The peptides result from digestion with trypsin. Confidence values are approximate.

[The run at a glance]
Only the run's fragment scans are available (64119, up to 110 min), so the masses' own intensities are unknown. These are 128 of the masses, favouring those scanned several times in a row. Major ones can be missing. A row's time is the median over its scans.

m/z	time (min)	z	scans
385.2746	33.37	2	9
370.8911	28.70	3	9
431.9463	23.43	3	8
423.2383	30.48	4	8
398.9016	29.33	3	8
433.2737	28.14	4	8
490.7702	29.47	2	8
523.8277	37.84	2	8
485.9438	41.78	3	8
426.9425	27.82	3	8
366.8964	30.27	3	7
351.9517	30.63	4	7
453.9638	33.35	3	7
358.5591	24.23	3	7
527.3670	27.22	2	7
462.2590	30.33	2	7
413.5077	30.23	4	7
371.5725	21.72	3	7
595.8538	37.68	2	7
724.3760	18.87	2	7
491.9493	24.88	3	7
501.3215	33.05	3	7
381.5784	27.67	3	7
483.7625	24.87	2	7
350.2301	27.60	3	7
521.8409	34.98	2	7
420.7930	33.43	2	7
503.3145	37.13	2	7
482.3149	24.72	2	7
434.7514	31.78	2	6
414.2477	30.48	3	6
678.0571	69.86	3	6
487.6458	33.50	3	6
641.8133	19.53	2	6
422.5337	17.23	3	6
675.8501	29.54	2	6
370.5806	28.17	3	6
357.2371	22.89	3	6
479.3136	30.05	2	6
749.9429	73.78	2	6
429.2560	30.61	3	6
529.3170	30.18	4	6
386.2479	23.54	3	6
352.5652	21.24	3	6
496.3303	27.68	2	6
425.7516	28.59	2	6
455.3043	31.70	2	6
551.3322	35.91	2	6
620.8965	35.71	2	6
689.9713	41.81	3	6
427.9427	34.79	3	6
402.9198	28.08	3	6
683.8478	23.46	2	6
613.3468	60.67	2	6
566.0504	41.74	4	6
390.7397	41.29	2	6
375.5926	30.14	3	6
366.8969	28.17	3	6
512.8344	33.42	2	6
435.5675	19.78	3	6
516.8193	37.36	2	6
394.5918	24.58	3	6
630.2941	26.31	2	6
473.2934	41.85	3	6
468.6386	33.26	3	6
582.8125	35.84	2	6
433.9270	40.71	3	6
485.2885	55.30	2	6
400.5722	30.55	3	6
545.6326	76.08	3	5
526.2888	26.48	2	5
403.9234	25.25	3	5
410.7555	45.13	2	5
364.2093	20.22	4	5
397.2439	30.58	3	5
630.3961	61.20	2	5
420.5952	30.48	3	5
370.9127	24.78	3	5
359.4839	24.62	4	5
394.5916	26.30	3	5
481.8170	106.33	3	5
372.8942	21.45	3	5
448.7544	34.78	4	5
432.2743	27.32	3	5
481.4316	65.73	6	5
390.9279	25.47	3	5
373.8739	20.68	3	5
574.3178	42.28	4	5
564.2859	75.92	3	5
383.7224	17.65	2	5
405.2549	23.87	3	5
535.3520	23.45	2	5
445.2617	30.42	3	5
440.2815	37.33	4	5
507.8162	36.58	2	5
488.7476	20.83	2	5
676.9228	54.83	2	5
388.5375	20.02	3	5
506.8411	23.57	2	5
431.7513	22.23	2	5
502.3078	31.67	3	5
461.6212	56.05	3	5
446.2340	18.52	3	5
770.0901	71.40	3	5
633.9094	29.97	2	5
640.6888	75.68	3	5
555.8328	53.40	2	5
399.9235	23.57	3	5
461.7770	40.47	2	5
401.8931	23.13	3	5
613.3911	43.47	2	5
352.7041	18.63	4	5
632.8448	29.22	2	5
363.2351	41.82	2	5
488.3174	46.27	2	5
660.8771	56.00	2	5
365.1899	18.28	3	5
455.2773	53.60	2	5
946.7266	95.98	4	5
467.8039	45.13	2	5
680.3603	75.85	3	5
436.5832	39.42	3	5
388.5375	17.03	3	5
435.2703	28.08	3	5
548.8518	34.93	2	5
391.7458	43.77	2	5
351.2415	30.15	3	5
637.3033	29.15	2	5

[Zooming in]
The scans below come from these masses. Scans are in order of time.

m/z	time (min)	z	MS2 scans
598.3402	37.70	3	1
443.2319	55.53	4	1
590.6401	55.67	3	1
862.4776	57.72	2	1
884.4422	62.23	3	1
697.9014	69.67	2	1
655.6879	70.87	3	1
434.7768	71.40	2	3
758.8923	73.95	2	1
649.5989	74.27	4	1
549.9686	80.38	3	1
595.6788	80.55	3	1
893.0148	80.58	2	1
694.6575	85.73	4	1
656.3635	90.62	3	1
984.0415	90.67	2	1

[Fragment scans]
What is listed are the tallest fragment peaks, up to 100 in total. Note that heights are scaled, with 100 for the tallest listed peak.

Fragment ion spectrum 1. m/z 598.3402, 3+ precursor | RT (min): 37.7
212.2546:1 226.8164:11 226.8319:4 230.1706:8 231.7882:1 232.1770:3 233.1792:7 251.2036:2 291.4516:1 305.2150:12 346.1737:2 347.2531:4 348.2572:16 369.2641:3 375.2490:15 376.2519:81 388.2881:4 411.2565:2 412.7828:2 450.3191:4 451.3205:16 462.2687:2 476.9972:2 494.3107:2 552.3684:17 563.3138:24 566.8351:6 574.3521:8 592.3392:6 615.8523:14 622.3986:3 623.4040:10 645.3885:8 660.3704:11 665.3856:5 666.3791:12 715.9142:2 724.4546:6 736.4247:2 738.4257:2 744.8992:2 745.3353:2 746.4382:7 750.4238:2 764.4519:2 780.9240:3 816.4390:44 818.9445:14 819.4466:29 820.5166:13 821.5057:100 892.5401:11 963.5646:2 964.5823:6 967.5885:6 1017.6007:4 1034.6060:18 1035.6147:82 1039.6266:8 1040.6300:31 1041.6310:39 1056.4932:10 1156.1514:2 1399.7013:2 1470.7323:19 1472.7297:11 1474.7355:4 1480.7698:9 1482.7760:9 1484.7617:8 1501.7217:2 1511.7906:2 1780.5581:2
Fragment ions: 305.2150 [tag ion], 346.1737 [y3-17], 369.2641 [b1^2+], 412.7828 [b2^2+], 462.2687 [y4], 494.3107 [b3^2+], 563.3138 [y5], 592.3392 [precursor-18^3+], 615.8523 [b5^2+], 666.3791 [b6^2+], 715.9142 [b7^2+], 750.4238 [b8-18^2+], 1056.4932 [y9]
Proposed peptide: [TMTpro]-K[TMTpro]SYQDTVSTR, fairly high

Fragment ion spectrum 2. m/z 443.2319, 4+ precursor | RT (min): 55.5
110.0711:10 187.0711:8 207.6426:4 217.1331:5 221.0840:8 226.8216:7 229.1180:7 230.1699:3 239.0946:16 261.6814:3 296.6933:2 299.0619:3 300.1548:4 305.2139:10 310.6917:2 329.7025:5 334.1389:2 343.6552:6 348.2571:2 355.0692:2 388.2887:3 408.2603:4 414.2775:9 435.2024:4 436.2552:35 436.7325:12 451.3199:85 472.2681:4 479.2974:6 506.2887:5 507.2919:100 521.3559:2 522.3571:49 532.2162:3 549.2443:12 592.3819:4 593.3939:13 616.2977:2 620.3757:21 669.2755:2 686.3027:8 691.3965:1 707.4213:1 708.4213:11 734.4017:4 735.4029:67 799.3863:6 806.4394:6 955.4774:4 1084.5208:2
Fragment ions: 110.0711 [immonium H], 300.1548 [y7^3+], 305.2139 [tag ion], 343.6552 [y5^2+], 414.2775 [a1], 435.2024 [y3], 436.7325 [b5^2+], 532.2162 [y4-17], 549.2443 [y4], 616.2977 [y10^2+], 669.2755 [y5-17], 686.3027 [y5], 799.3863 [y6], 955.4774 [y8], 1084.5208 [y9]
Proposed peptide: [TMTpro]-HPFEGVLHNMER, fairly high

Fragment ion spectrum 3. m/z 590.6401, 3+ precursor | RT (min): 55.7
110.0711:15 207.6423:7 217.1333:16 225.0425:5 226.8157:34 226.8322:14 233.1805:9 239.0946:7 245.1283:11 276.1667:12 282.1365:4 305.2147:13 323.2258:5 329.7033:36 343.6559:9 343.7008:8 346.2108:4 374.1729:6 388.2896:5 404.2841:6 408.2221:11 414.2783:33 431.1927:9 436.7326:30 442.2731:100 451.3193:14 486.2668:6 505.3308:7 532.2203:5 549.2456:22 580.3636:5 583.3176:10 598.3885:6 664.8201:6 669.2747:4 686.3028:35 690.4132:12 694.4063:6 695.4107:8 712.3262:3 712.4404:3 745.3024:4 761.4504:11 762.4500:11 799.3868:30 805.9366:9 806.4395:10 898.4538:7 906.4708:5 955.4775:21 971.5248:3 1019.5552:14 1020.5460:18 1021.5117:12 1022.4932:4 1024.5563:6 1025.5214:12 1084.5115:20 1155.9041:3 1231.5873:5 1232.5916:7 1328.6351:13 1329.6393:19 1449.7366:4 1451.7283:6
The same neutral mass as scan 2, in a different charge state and at about the same time. The peaks in common include scan 2's b5^2+, y4, y5, y5^2+, y6, y8 and y9.
Fragment ions: 110.0711 [immonium H], 217.1333 [internal PF-28], 245.1283 [internal PF], 305.2147 [tag ion], 343.6559 [y5^2+], 343.7008 [b3^2+], 374.1729 [internal PFE], 408.2221 [b4^2+], 414.2783 [a1], 431.1927 [internal PFEG], 436.7326 [b5^2+], 442.2731 [b1], 486.2668 [b6^2+], 532.2203 [y4-17], 549.2456 [y4], 664.8201 [y11^2+], 669.2747 [y5-17], 686.3028 [y5], 799.3868 [y6], 898.4538 [y7], 955.4775 [y8], 971.5248 [b6], 1084.5115 [y9], 1231.5873 [y10], 1232.5916 [y10 isotope], 1328.6351 [y11], 1329.6393 [y11 isotope], 1449.7366 [b10-17]
Proposed peptide: [TMTpro]-HPFEGVLHNMER, high

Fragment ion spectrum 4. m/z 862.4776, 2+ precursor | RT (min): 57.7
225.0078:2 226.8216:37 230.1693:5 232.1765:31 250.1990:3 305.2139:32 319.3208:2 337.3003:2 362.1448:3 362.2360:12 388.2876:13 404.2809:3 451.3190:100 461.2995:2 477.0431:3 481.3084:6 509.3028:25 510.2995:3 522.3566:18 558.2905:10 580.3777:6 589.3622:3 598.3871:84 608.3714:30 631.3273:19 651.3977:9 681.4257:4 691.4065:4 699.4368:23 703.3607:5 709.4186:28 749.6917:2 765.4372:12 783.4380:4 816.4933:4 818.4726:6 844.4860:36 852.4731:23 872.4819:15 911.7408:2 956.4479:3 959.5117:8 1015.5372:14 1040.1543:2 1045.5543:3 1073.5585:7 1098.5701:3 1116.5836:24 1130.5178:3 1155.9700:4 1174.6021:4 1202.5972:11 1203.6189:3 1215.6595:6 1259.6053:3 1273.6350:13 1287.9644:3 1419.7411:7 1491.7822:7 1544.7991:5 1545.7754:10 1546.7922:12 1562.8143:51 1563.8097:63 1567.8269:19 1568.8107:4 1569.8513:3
Fragment ions: 305.2139 [tag ion], 362.2360 [b1], 451.3190 [y1], 481.3084 [a2], 509.3028 [b2], 522.3566 [y2], 580.3777 [a3], 608.3714 [b3], 651.3977 [y3], 681.4257 [a4], 691.4065 [b4-18], 709.4186 [b4], 765.4372 [y4], 844.4860 [a5], 852.4731 [y5], 872.4819 [b5], 959.5117 [b6], 1015.5372 [y6], 1045.5543 [a7], 1073.5585 [b7], 1098.5701 [y7-18], 1116.5836 [y7], 1174.6021 [a8], 1202.5972 [b8], 1215.6595 [y8], 1273.6350 [b9]
Proposed peptide: [TMTpro]-GFVTYSNEAK[TMTpro], high

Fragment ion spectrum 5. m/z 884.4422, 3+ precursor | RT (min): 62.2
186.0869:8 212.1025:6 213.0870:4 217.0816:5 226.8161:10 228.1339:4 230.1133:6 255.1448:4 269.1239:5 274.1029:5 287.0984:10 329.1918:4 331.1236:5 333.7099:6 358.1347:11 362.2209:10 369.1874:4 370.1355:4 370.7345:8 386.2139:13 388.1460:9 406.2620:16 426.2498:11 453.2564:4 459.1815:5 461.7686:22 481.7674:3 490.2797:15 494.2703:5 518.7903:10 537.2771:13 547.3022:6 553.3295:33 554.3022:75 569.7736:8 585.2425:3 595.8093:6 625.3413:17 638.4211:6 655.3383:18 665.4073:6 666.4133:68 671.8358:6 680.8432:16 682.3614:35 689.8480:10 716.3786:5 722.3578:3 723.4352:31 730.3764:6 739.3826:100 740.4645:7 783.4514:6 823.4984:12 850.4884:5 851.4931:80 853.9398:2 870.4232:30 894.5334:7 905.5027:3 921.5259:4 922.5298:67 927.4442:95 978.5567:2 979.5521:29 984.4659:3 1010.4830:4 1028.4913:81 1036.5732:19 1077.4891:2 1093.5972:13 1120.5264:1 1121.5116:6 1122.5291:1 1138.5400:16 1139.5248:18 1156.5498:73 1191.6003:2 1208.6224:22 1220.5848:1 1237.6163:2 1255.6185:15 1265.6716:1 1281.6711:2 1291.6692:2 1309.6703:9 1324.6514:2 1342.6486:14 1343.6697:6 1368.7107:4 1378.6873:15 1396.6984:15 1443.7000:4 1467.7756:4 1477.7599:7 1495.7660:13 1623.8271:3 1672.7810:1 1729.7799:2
Fragment ions: 186.0869 [internal GQ], 212.1025 [internal GGP], 217.0816 [internal DT], 228.1339 [internal VQ], 230.1133 [internal QT], 255.1448 [y2-17], 274.1029 [internal GDT], 287.0984 [internal GGGD], 329.1918 [y3], 331.1236 [internal GGDT], 369.1874 [y4-17], 386.2139 [y4], 406.2620 [b1], 537.2771 [y6-17], 553.3295 [b2], 554.3022 [y6], 569.7736 [y13-18^2+], 625.3413 [y7], 638.4211 [a3], 666.4133 [b3], 671.8358 [y15^2+], 682.3614 [y8], 722.3578 [y16^2+], 723.4352 [b4], 739.3826 [y9], 823.4984 [a5], 851.4931 [b5], 870.4232 [y10], 894.5334 [a6], 905.5027 [b6-17], 922.5298 [b6], 927.4442 [y11], 979.5521 [b7], 1010.4830 [y12-18], 1028.4913 [y12], 1036.5732 [b8], 1093.5972 [b9], 1138.5400 [y13-18], 1139.5248 [y13-17], 1156.5498 [y13], 1191.6003 [b10-17], 1208.6224 [b10], 1237.6163 [y14-18], 1255.6185 [y14], 1281.6711 [a11], 1291.6692 [b11-18], 1309.6703 [b11], 1324.6514 [y15-18], 1342.6486 [y15], 1368.7107 [a12], 1378.6873 [b12-18], 1396.6984 [b12], 1443.7000 [y16], 1467.7756 [a13], 1477.7599 [b13-18], 1495.7660 [b13], 1623.8271 [b14], 1672.7810 [y19], 1729.7799 [y20]
Proposed peptide: [TMTpro]-TFLGQAGGGDTSVQTGMGGAPAGGPR, high

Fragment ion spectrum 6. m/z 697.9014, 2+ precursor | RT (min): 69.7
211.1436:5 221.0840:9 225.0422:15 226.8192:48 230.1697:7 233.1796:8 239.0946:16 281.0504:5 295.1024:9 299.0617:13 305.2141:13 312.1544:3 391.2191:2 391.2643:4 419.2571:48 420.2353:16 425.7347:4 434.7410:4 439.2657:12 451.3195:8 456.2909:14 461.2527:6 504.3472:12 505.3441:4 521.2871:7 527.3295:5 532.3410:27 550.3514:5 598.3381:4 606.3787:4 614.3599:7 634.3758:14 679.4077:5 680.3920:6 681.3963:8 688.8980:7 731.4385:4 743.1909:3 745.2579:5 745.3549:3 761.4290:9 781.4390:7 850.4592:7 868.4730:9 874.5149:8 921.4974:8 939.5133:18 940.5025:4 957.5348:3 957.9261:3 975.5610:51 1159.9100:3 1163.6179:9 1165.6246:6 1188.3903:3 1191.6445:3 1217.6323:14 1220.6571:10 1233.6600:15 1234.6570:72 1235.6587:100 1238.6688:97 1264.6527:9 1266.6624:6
Fragment ions: 305.2141 [tag ion], 420.2353 [b1], 439.2657 [y4-17], 456.2909 [y4], 521.2871 [b2], 527.3295 [y5], 606.3787 [a3], 614.3599 [y6], 634.3758 [b3], 688.8980 [precursor-18^2+], 761.4290 [y7], 781.4390 [b4], 850.4592 [b5-18], 868.4730 [b5], 874.5149 [y8], 921.4974 [b6-18], 939.5133 [b6], 975.5610 [y9]
Proposed peptide: [TMTpro]-DTLFSAPIAR, high

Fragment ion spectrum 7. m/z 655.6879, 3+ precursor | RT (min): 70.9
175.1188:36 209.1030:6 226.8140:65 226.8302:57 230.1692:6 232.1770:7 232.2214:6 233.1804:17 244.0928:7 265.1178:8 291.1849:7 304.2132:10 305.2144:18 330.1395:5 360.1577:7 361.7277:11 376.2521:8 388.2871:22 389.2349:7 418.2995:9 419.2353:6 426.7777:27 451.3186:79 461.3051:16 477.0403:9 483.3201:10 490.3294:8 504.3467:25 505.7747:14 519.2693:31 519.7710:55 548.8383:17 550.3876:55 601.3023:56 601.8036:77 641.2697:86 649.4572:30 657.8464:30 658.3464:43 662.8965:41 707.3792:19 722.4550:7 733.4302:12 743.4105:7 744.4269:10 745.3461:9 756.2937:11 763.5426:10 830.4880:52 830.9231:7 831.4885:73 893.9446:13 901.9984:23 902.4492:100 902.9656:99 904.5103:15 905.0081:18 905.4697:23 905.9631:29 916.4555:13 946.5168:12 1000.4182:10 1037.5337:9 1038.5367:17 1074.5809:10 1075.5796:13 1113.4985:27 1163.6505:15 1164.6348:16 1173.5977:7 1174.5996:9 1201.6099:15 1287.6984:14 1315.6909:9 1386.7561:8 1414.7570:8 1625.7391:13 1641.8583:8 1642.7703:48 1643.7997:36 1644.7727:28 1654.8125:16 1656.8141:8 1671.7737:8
Fragment ions: 175.1188 [y1], 305.2144 [tag ion], 330.1395 [y3-17], 426.7777 [b2^2+], 483.3201 [b3^2+], 548.8383 [b4^2+], 641.2697 [y5], 662.8965 [b6^2+], 744.4269 [b7^2+], 756.2937 [y6], 1000.4182 [y8], 1113.4985 [y9]
Proposed peptide: [TMTpro]-K[TMTpro]DLMLDYMGDR, medium

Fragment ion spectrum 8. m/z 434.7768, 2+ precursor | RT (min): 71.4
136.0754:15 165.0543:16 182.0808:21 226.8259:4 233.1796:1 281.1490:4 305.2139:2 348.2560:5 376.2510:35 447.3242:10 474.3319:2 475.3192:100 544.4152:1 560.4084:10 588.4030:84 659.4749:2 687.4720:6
Fragment ions: -
Proposed peptide: unknown

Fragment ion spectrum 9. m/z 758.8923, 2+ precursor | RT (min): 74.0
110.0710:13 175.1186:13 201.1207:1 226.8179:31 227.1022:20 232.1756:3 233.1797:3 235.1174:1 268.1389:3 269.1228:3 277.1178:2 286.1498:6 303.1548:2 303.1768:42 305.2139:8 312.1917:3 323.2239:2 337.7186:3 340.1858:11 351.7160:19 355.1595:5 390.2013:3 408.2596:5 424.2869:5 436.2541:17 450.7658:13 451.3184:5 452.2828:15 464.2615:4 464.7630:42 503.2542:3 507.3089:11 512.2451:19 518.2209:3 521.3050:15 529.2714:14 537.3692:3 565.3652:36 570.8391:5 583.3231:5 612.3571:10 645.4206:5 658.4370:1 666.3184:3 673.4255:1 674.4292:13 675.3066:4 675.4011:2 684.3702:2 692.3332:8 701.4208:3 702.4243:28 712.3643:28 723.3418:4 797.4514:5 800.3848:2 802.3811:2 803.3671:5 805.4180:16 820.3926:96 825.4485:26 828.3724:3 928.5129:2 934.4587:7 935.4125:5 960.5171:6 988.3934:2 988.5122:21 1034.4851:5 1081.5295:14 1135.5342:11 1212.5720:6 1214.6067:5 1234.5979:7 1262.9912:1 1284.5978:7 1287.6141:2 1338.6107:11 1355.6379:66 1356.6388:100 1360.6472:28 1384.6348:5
Fragment ions: 175.1186 [y1], 286.1498 [y2-17], 303.1768 [y2], 305.2139 [tag ion], 355.1595 [internal PEQ], 390.2013 [internal FEL], 408.2596 [a1], 436.2541 [b1], 512.2451 [y4-17], 518.2209 [internal YPEQ], 529.2714 [y4], 583.3231 [b2], 675.3066 [y5-17], 684.3702 [a3], 692.3332 [y5], 712.3643 [b3], 797.4514 [a4], 805.4180 [y6], 825.4485 [b4], 934.4587 [y7], 960.5171 [a5], 988.5122 [b5], 1081.5295 [y8], 1214.6067 [b7]
Proposed peptide: [TMTpro]-MFELYPEQR, high
Likely co-fragmented peptide: [TMTpro]-FLHPEIVTVDPGYAEAGR (3+), giving 503.2542 [y5], 565.3652 [b2], 666.3184 [y6], 702.4243 [b3], 723.3418 [y7], 820.3926 [y8], 928.5129 [b5], 1034.4851 [y10], 1135.5342 [y11], 1234.5979 [y12]

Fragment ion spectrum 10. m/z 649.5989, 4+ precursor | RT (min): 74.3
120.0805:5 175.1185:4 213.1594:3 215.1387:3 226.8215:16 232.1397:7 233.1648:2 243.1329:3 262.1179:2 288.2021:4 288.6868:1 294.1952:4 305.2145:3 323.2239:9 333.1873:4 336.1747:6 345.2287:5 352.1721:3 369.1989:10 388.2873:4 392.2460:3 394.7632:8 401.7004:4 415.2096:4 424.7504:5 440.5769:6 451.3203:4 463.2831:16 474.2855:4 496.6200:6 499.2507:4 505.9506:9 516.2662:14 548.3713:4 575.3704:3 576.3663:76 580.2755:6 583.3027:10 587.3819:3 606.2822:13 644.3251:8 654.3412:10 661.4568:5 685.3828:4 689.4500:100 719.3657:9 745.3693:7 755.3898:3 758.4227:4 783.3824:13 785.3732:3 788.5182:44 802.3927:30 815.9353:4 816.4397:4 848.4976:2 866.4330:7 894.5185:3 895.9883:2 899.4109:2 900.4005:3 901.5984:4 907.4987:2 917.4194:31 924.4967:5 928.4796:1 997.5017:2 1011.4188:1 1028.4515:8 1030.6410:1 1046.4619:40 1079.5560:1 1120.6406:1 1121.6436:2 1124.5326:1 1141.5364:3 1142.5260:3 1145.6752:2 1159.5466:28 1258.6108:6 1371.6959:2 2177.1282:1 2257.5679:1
Fragment ions: 120.0805 [immonium F], 175.1185 [y1], 305.2145 [tag ion], 333.1873 [y3], 583.3027 [b2], 606.2822 [y6], 654.3412 [b3], 685.3828 [b7^2+], 719.3657 [y7], 755.3898 [a4], 783.3824 [b4], 815.9353 [b9^2+], 816.4397 [b9^2+ isotope], 866.4330 [y8]
Proposed peptide: [TMTpro]-YDAEPGK[TMTpro]FNVFIGTDSAR, fairly high
Likely co-fragmented peptide: [TMTpro]-SALLVLEDGTQFHGR (3+), giving 232.1397 [y2], 369.1989 [y3], 463.2831 [b2], 516.2662 [y4], 576.3663 [b3], 644.3251 [y5], 689.4500 [b4], 745.3693 [y6], 788.5182 [b5], 802.3927 [y7], 901.5984 [b6], 917.4194 [y8], 1030.6410 [b7], 1046.4619 [y9], 1145.6752 [b8], 1159.5466 [y10], 1258.6108 [y11], 1371.6959 [y12]

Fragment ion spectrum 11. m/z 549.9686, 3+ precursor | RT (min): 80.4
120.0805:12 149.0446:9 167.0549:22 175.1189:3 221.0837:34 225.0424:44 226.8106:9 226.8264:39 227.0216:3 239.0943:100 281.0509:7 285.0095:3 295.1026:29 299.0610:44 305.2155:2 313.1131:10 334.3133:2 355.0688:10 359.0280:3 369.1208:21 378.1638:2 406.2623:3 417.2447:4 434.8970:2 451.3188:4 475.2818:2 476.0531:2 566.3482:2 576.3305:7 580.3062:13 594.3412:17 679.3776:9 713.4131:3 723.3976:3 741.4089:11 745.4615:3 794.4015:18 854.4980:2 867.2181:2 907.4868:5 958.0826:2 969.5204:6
Fragment ions: 120.0805 [immonium F], 175.1189 [y1], 305.2155 [tag ion], 378.1638 [internal DVY], 406.2623 [b1], 417.2447 [y3], 475.2818 [b2-18], 566.3482 [a3], 576.3305 [b3-18], 580.3062 [y4], 594.3412 [b3], 679.3776 [y5], 713.4131 [a4], 723.3976 [b4-18], 741.4089 [b4], 794.4015 [y6], 854.4980 [b5], 907.4868 [y7], 969.5204 [b6]
Proposed peptide: [TMTpro]-TSTFLDVYIER, high

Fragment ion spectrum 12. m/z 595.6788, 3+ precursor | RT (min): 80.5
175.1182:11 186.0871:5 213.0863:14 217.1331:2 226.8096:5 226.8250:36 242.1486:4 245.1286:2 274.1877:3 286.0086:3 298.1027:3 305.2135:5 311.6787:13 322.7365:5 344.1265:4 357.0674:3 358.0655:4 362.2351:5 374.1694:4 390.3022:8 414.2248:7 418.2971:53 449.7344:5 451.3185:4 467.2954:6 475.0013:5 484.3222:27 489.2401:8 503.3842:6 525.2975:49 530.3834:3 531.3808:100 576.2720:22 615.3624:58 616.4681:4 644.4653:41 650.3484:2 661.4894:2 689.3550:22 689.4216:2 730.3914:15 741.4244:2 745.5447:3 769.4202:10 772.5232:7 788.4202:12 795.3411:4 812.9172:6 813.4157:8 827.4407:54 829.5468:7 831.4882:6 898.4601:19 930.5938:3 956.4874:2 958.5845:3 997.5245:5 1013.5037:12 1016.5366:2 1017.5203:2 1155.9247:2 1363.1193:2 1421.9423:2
Fragment ions: 175.1182 [y1], 186.0871 [internal QG], 213.0863 [internal PD], 242.1486 [internal IQ], 274.1877 [y2], 305.2135 [tag ion], 344.1265 [internal PDM], 390.3022 [a1], 414.2248 [y7^2+], 418.2971 [b1], 467.2954 [y4-17], 484.3222 [y4], 503.3842 [a2], 531.3808 [b2], 615.3624 [y5], 616.4681 [a3], 644.4653 [b3], 730.3914 [y6], 772.5232 [b4], 827.4407 [y7], 829.5468 [b5], 930.5938 [a6], 956.4874 [y8], 958.5845 [b6], 1013.5037 [y9]
Proposed peptide: [TMTpro]-LIIQGEPDMPIVR, high
Likely co-fragmented peptide: [TMTpro]-GYPFEVVLSGQER (3+), giving 489.2401 [y4], 525.2975 [b2], 576.2720 [y5], 689.3550 [y6], 769.4202 [b4], 788.4202 [y7], 898.4601 [b5], 997.5245 [b6], 1016.5366 [y9]

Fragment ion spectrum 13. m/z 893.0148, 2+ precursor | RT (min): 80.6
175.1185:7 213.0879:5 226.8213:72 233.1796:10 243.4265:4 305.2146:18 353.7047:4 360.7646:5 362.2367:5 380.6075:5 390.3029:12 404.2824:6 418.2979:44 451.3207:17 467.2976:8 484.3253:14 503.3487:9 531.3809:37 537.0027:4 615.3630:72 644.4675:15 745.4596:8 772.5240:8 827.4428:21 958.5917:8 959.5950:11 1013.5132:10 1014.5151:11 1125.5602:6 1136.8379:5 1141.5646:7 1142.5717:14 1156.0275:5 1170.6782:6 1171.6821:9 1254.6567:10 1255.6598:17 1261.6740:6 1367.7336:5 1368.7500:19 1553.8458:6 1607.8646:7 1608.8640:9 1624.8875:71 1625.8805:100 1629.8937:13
The same neutral mass as scan 12, at another charge and at about the same time. The peaks in common include scan 12's b3, b4, b6, y1, y4, y5, y7 and y9.
Fragment ions: 175.1185 [y1], 305.2146 [tag ion], 390.3029 [a1], 418.2979 [b1], 467.2976 [y4-17], 484.3253 [y4], 531.3809 [b2], 615.3630 [y5], 644.4675 [b3], 772.5240 [b4], 827.4428 [y7], 958.5917 [b6], 1013.5132 [y9], 1014.5151 [y9 isotope], 1141.5646 [y10], 1170.6782 [b8], 1171.6821 [b8 isotope], 1254.6567 [y11], 1367.7336 [y12]
Proposed peptide: [TMTpro]-LIIQGEPDMPIVR, high

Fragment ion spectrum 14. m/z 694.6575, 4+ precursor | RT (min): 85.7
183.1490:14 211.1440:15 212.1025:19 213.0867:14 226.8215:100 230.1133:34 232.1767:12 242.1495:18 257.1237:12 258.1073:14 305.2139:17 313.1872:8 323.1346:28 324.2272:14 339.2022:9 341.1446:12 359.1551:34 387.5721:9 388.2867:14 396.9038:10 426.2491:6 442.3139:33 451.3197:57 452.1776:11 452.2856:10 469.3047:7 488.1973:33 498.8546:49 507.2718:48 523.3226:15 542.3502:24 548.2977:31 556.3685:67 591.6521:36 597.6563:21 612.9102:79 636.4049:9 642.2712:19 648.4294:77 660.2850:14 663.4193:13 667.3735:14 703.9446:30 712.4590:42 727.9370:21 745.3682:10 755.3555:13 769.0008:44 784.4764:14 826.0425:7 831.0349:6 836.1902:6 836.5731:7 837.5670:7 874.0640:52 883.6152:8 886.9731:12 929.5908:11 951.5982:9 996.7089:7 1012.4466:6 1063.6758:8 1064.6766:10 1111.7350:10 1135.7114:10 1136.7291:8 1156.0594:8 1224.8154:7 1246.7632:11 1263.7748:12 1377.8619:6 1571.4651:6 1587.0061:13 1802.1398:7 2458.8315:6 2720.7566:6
Fragment ions: 183.1490 [internal PL-28], 211.1440 [internal PL], 212.1025 [internal TQ-18], 213.0867 [b2-18], 230.1133 [internal TQ], 242.1495 [internal LQ], 257.1237 [internal QQ], 258.1073 [internal QE], 305.2139 [tag ion], 313.1872 [internal LQA], 324.2272 [internal PLL], 339.2022 [internal QPL], 341.1446 [b3-18], 359.1551 [b3], 442.3139 [y2^2+], 451.3197 [y1], 452.2856 [internal QPLL], 488.1973 [b4], 498.8546 [y3^2+], 523.3226 [internal PLLQA], 556.3685 [y4^2+], 612.9102 [y5^2+], 636.4049 [internal PLLQAI], 642.2712 [b6-18], 648.4294 [y6^2+], 660.2850 [b6], 703.9446 [y7-17^2+], 712.4590 [y7^2+], 755.3555 [b7-18], 769.0008 [y8^2+], 874.0640 [y10^2+], 883.6152 [y2], 929.5908 [y11-17^2+], 996.7089 [y3], 1111.7350 [y4], 1135.7114 [y15-18^2+], 1224.8154 [y5]
Proposed peptide: [Acetyl]-STQEATLQQPLLQAIDLK[TMTpro]K[TMTpro], high

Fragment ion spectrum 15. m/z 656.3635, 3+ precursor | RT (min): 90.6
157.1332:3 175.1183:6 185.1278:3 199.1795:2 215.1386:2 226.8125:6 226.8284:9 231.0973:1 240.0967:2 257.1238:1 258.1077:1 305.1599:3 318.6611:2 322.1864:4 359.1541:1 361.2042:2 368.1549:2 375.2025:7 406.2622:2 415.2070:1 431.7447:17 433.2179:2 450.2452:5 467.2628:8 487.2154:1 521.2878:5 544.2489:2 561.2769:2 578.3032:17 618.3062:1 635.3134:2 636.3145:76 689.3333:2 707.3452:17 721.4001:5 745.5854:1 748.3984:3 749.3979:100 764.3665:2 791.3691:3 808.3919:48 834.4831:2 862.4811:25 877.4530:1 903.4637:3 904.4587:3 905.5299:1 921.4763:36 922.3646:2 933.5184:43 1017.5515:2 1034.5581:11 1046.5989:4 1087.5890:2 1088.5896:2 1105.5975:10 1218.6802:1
Fragment ions: 157.1332 [internal LA-28], 175.1183 [y1], 185.1278 [internal LA], 215.1386 [internal LT], 231.0973 [internal TE], 240.0967 [internal EQ-18], 257.1238 [internal QQ], 258.1077 [internal EQ], 305.1599 [y2-17], 322.1864 [y2], 359.1541 [internal TEQ], 406.2622 [b1], 433.2179 [y3-17], 450.2452 [y3], 487.2154 [internal TEQQ], 521.2878 [b2], 561.2769 [y4-17], 578.3032 [y4], 618.3062 [b3-18], 636.3145 [b3], 689.3333 [y5-18], 707.3452 [y5], 721.4001 [a4], 749.3979 [b4], 791.3691 [y6-17], 808.3919 [y6], 834.4831 [a5], 862.4811 [b5], 903.4637 [y7-18], 905.5299 [a6], 921.4763 [y7], 933.5184 [b6], 1034.5581 [y8], 1046.5989 [b7], 1087.5890 [y9-18], 1088.5896 [y9-18 isotope], 1105.5975 [y9], 1218.6802 [y10]
Proposed peptide: [TMTpro]-TDDILAILTEQQFR, high

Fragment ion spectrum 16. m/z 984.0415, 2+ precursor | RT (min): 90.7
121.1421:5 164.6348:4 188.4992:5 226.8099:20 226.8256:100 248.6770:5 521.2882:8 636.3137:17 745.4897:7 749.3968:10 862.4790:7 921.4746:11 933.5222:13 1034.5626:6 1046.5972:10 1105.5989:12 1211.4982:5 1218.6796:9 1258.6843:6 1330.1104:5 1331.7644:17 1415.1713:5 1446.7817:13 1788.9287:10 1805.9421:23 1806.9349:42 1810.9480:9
Same neutral mass as scan 15, in a different charge state and at about the same time. The peaks in common include scan 15's b4, b5, b6, b7, y7, y8, y9 and y10.
Fragment ions: 521.2882 [b2], 636.3137 [b3], 749.3968 [b4], 862.4790 [b5], 921.4746 [y7], 933.5222 [b6], 1034.5626 [y8], 1046.5972 [b7], 1105.5989 [y9], 1218.6796 [y10], 1331.7644 [y11], 1446.7817 [y12]
Proposed peptide: [TMTpro]-TDDILAILTEQQFR, fairly high

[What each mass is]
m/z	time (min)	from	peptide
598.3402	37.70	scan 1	[TMTpro]-K[TMTpro]SYQDTVSTR
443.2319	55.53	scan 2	[TMTpro]-HPFEGVLHNMER
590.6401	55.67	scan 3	[TMTpro]-HPFEGVLHNMER
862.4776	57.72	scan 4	[TMTpro]-GFVTYSNEAK[TMTpro]
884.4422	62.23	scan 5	[TMTpro]-TFLGQAGGGDTSVQTGMGGAPAGGPR
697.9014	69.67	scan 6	[TMTpro]-DTLFSAPIAR
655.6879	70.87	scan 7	[TMTpro]-K[TMTpro]DLMLDYMGDR (uncertain)
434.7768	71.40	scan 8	unlabelled
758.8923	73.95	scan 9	[TMTpro]-MFELYPEQR
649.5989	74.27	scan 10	[TMTpro]-YDAEPGK[TMTpro]FNVFIGTDSAR
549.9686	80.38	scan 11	[TMTpro]-TSTFLDVYIER
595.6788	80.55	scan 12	[TMTpro]-LIIQGEPDMPIVR
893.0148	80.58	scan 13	[TMTpro]-LIIQGEPDMPIVR
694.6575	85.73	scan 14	[Acetyl]-STQEATLQQPLLQAIDLK[TMTpro]K[TMTpro]
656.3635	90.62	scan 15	[TMTpro]-TDDILAILTEQQFR
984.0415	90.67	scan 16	[TMTpro]-TDDILAILTEQQFR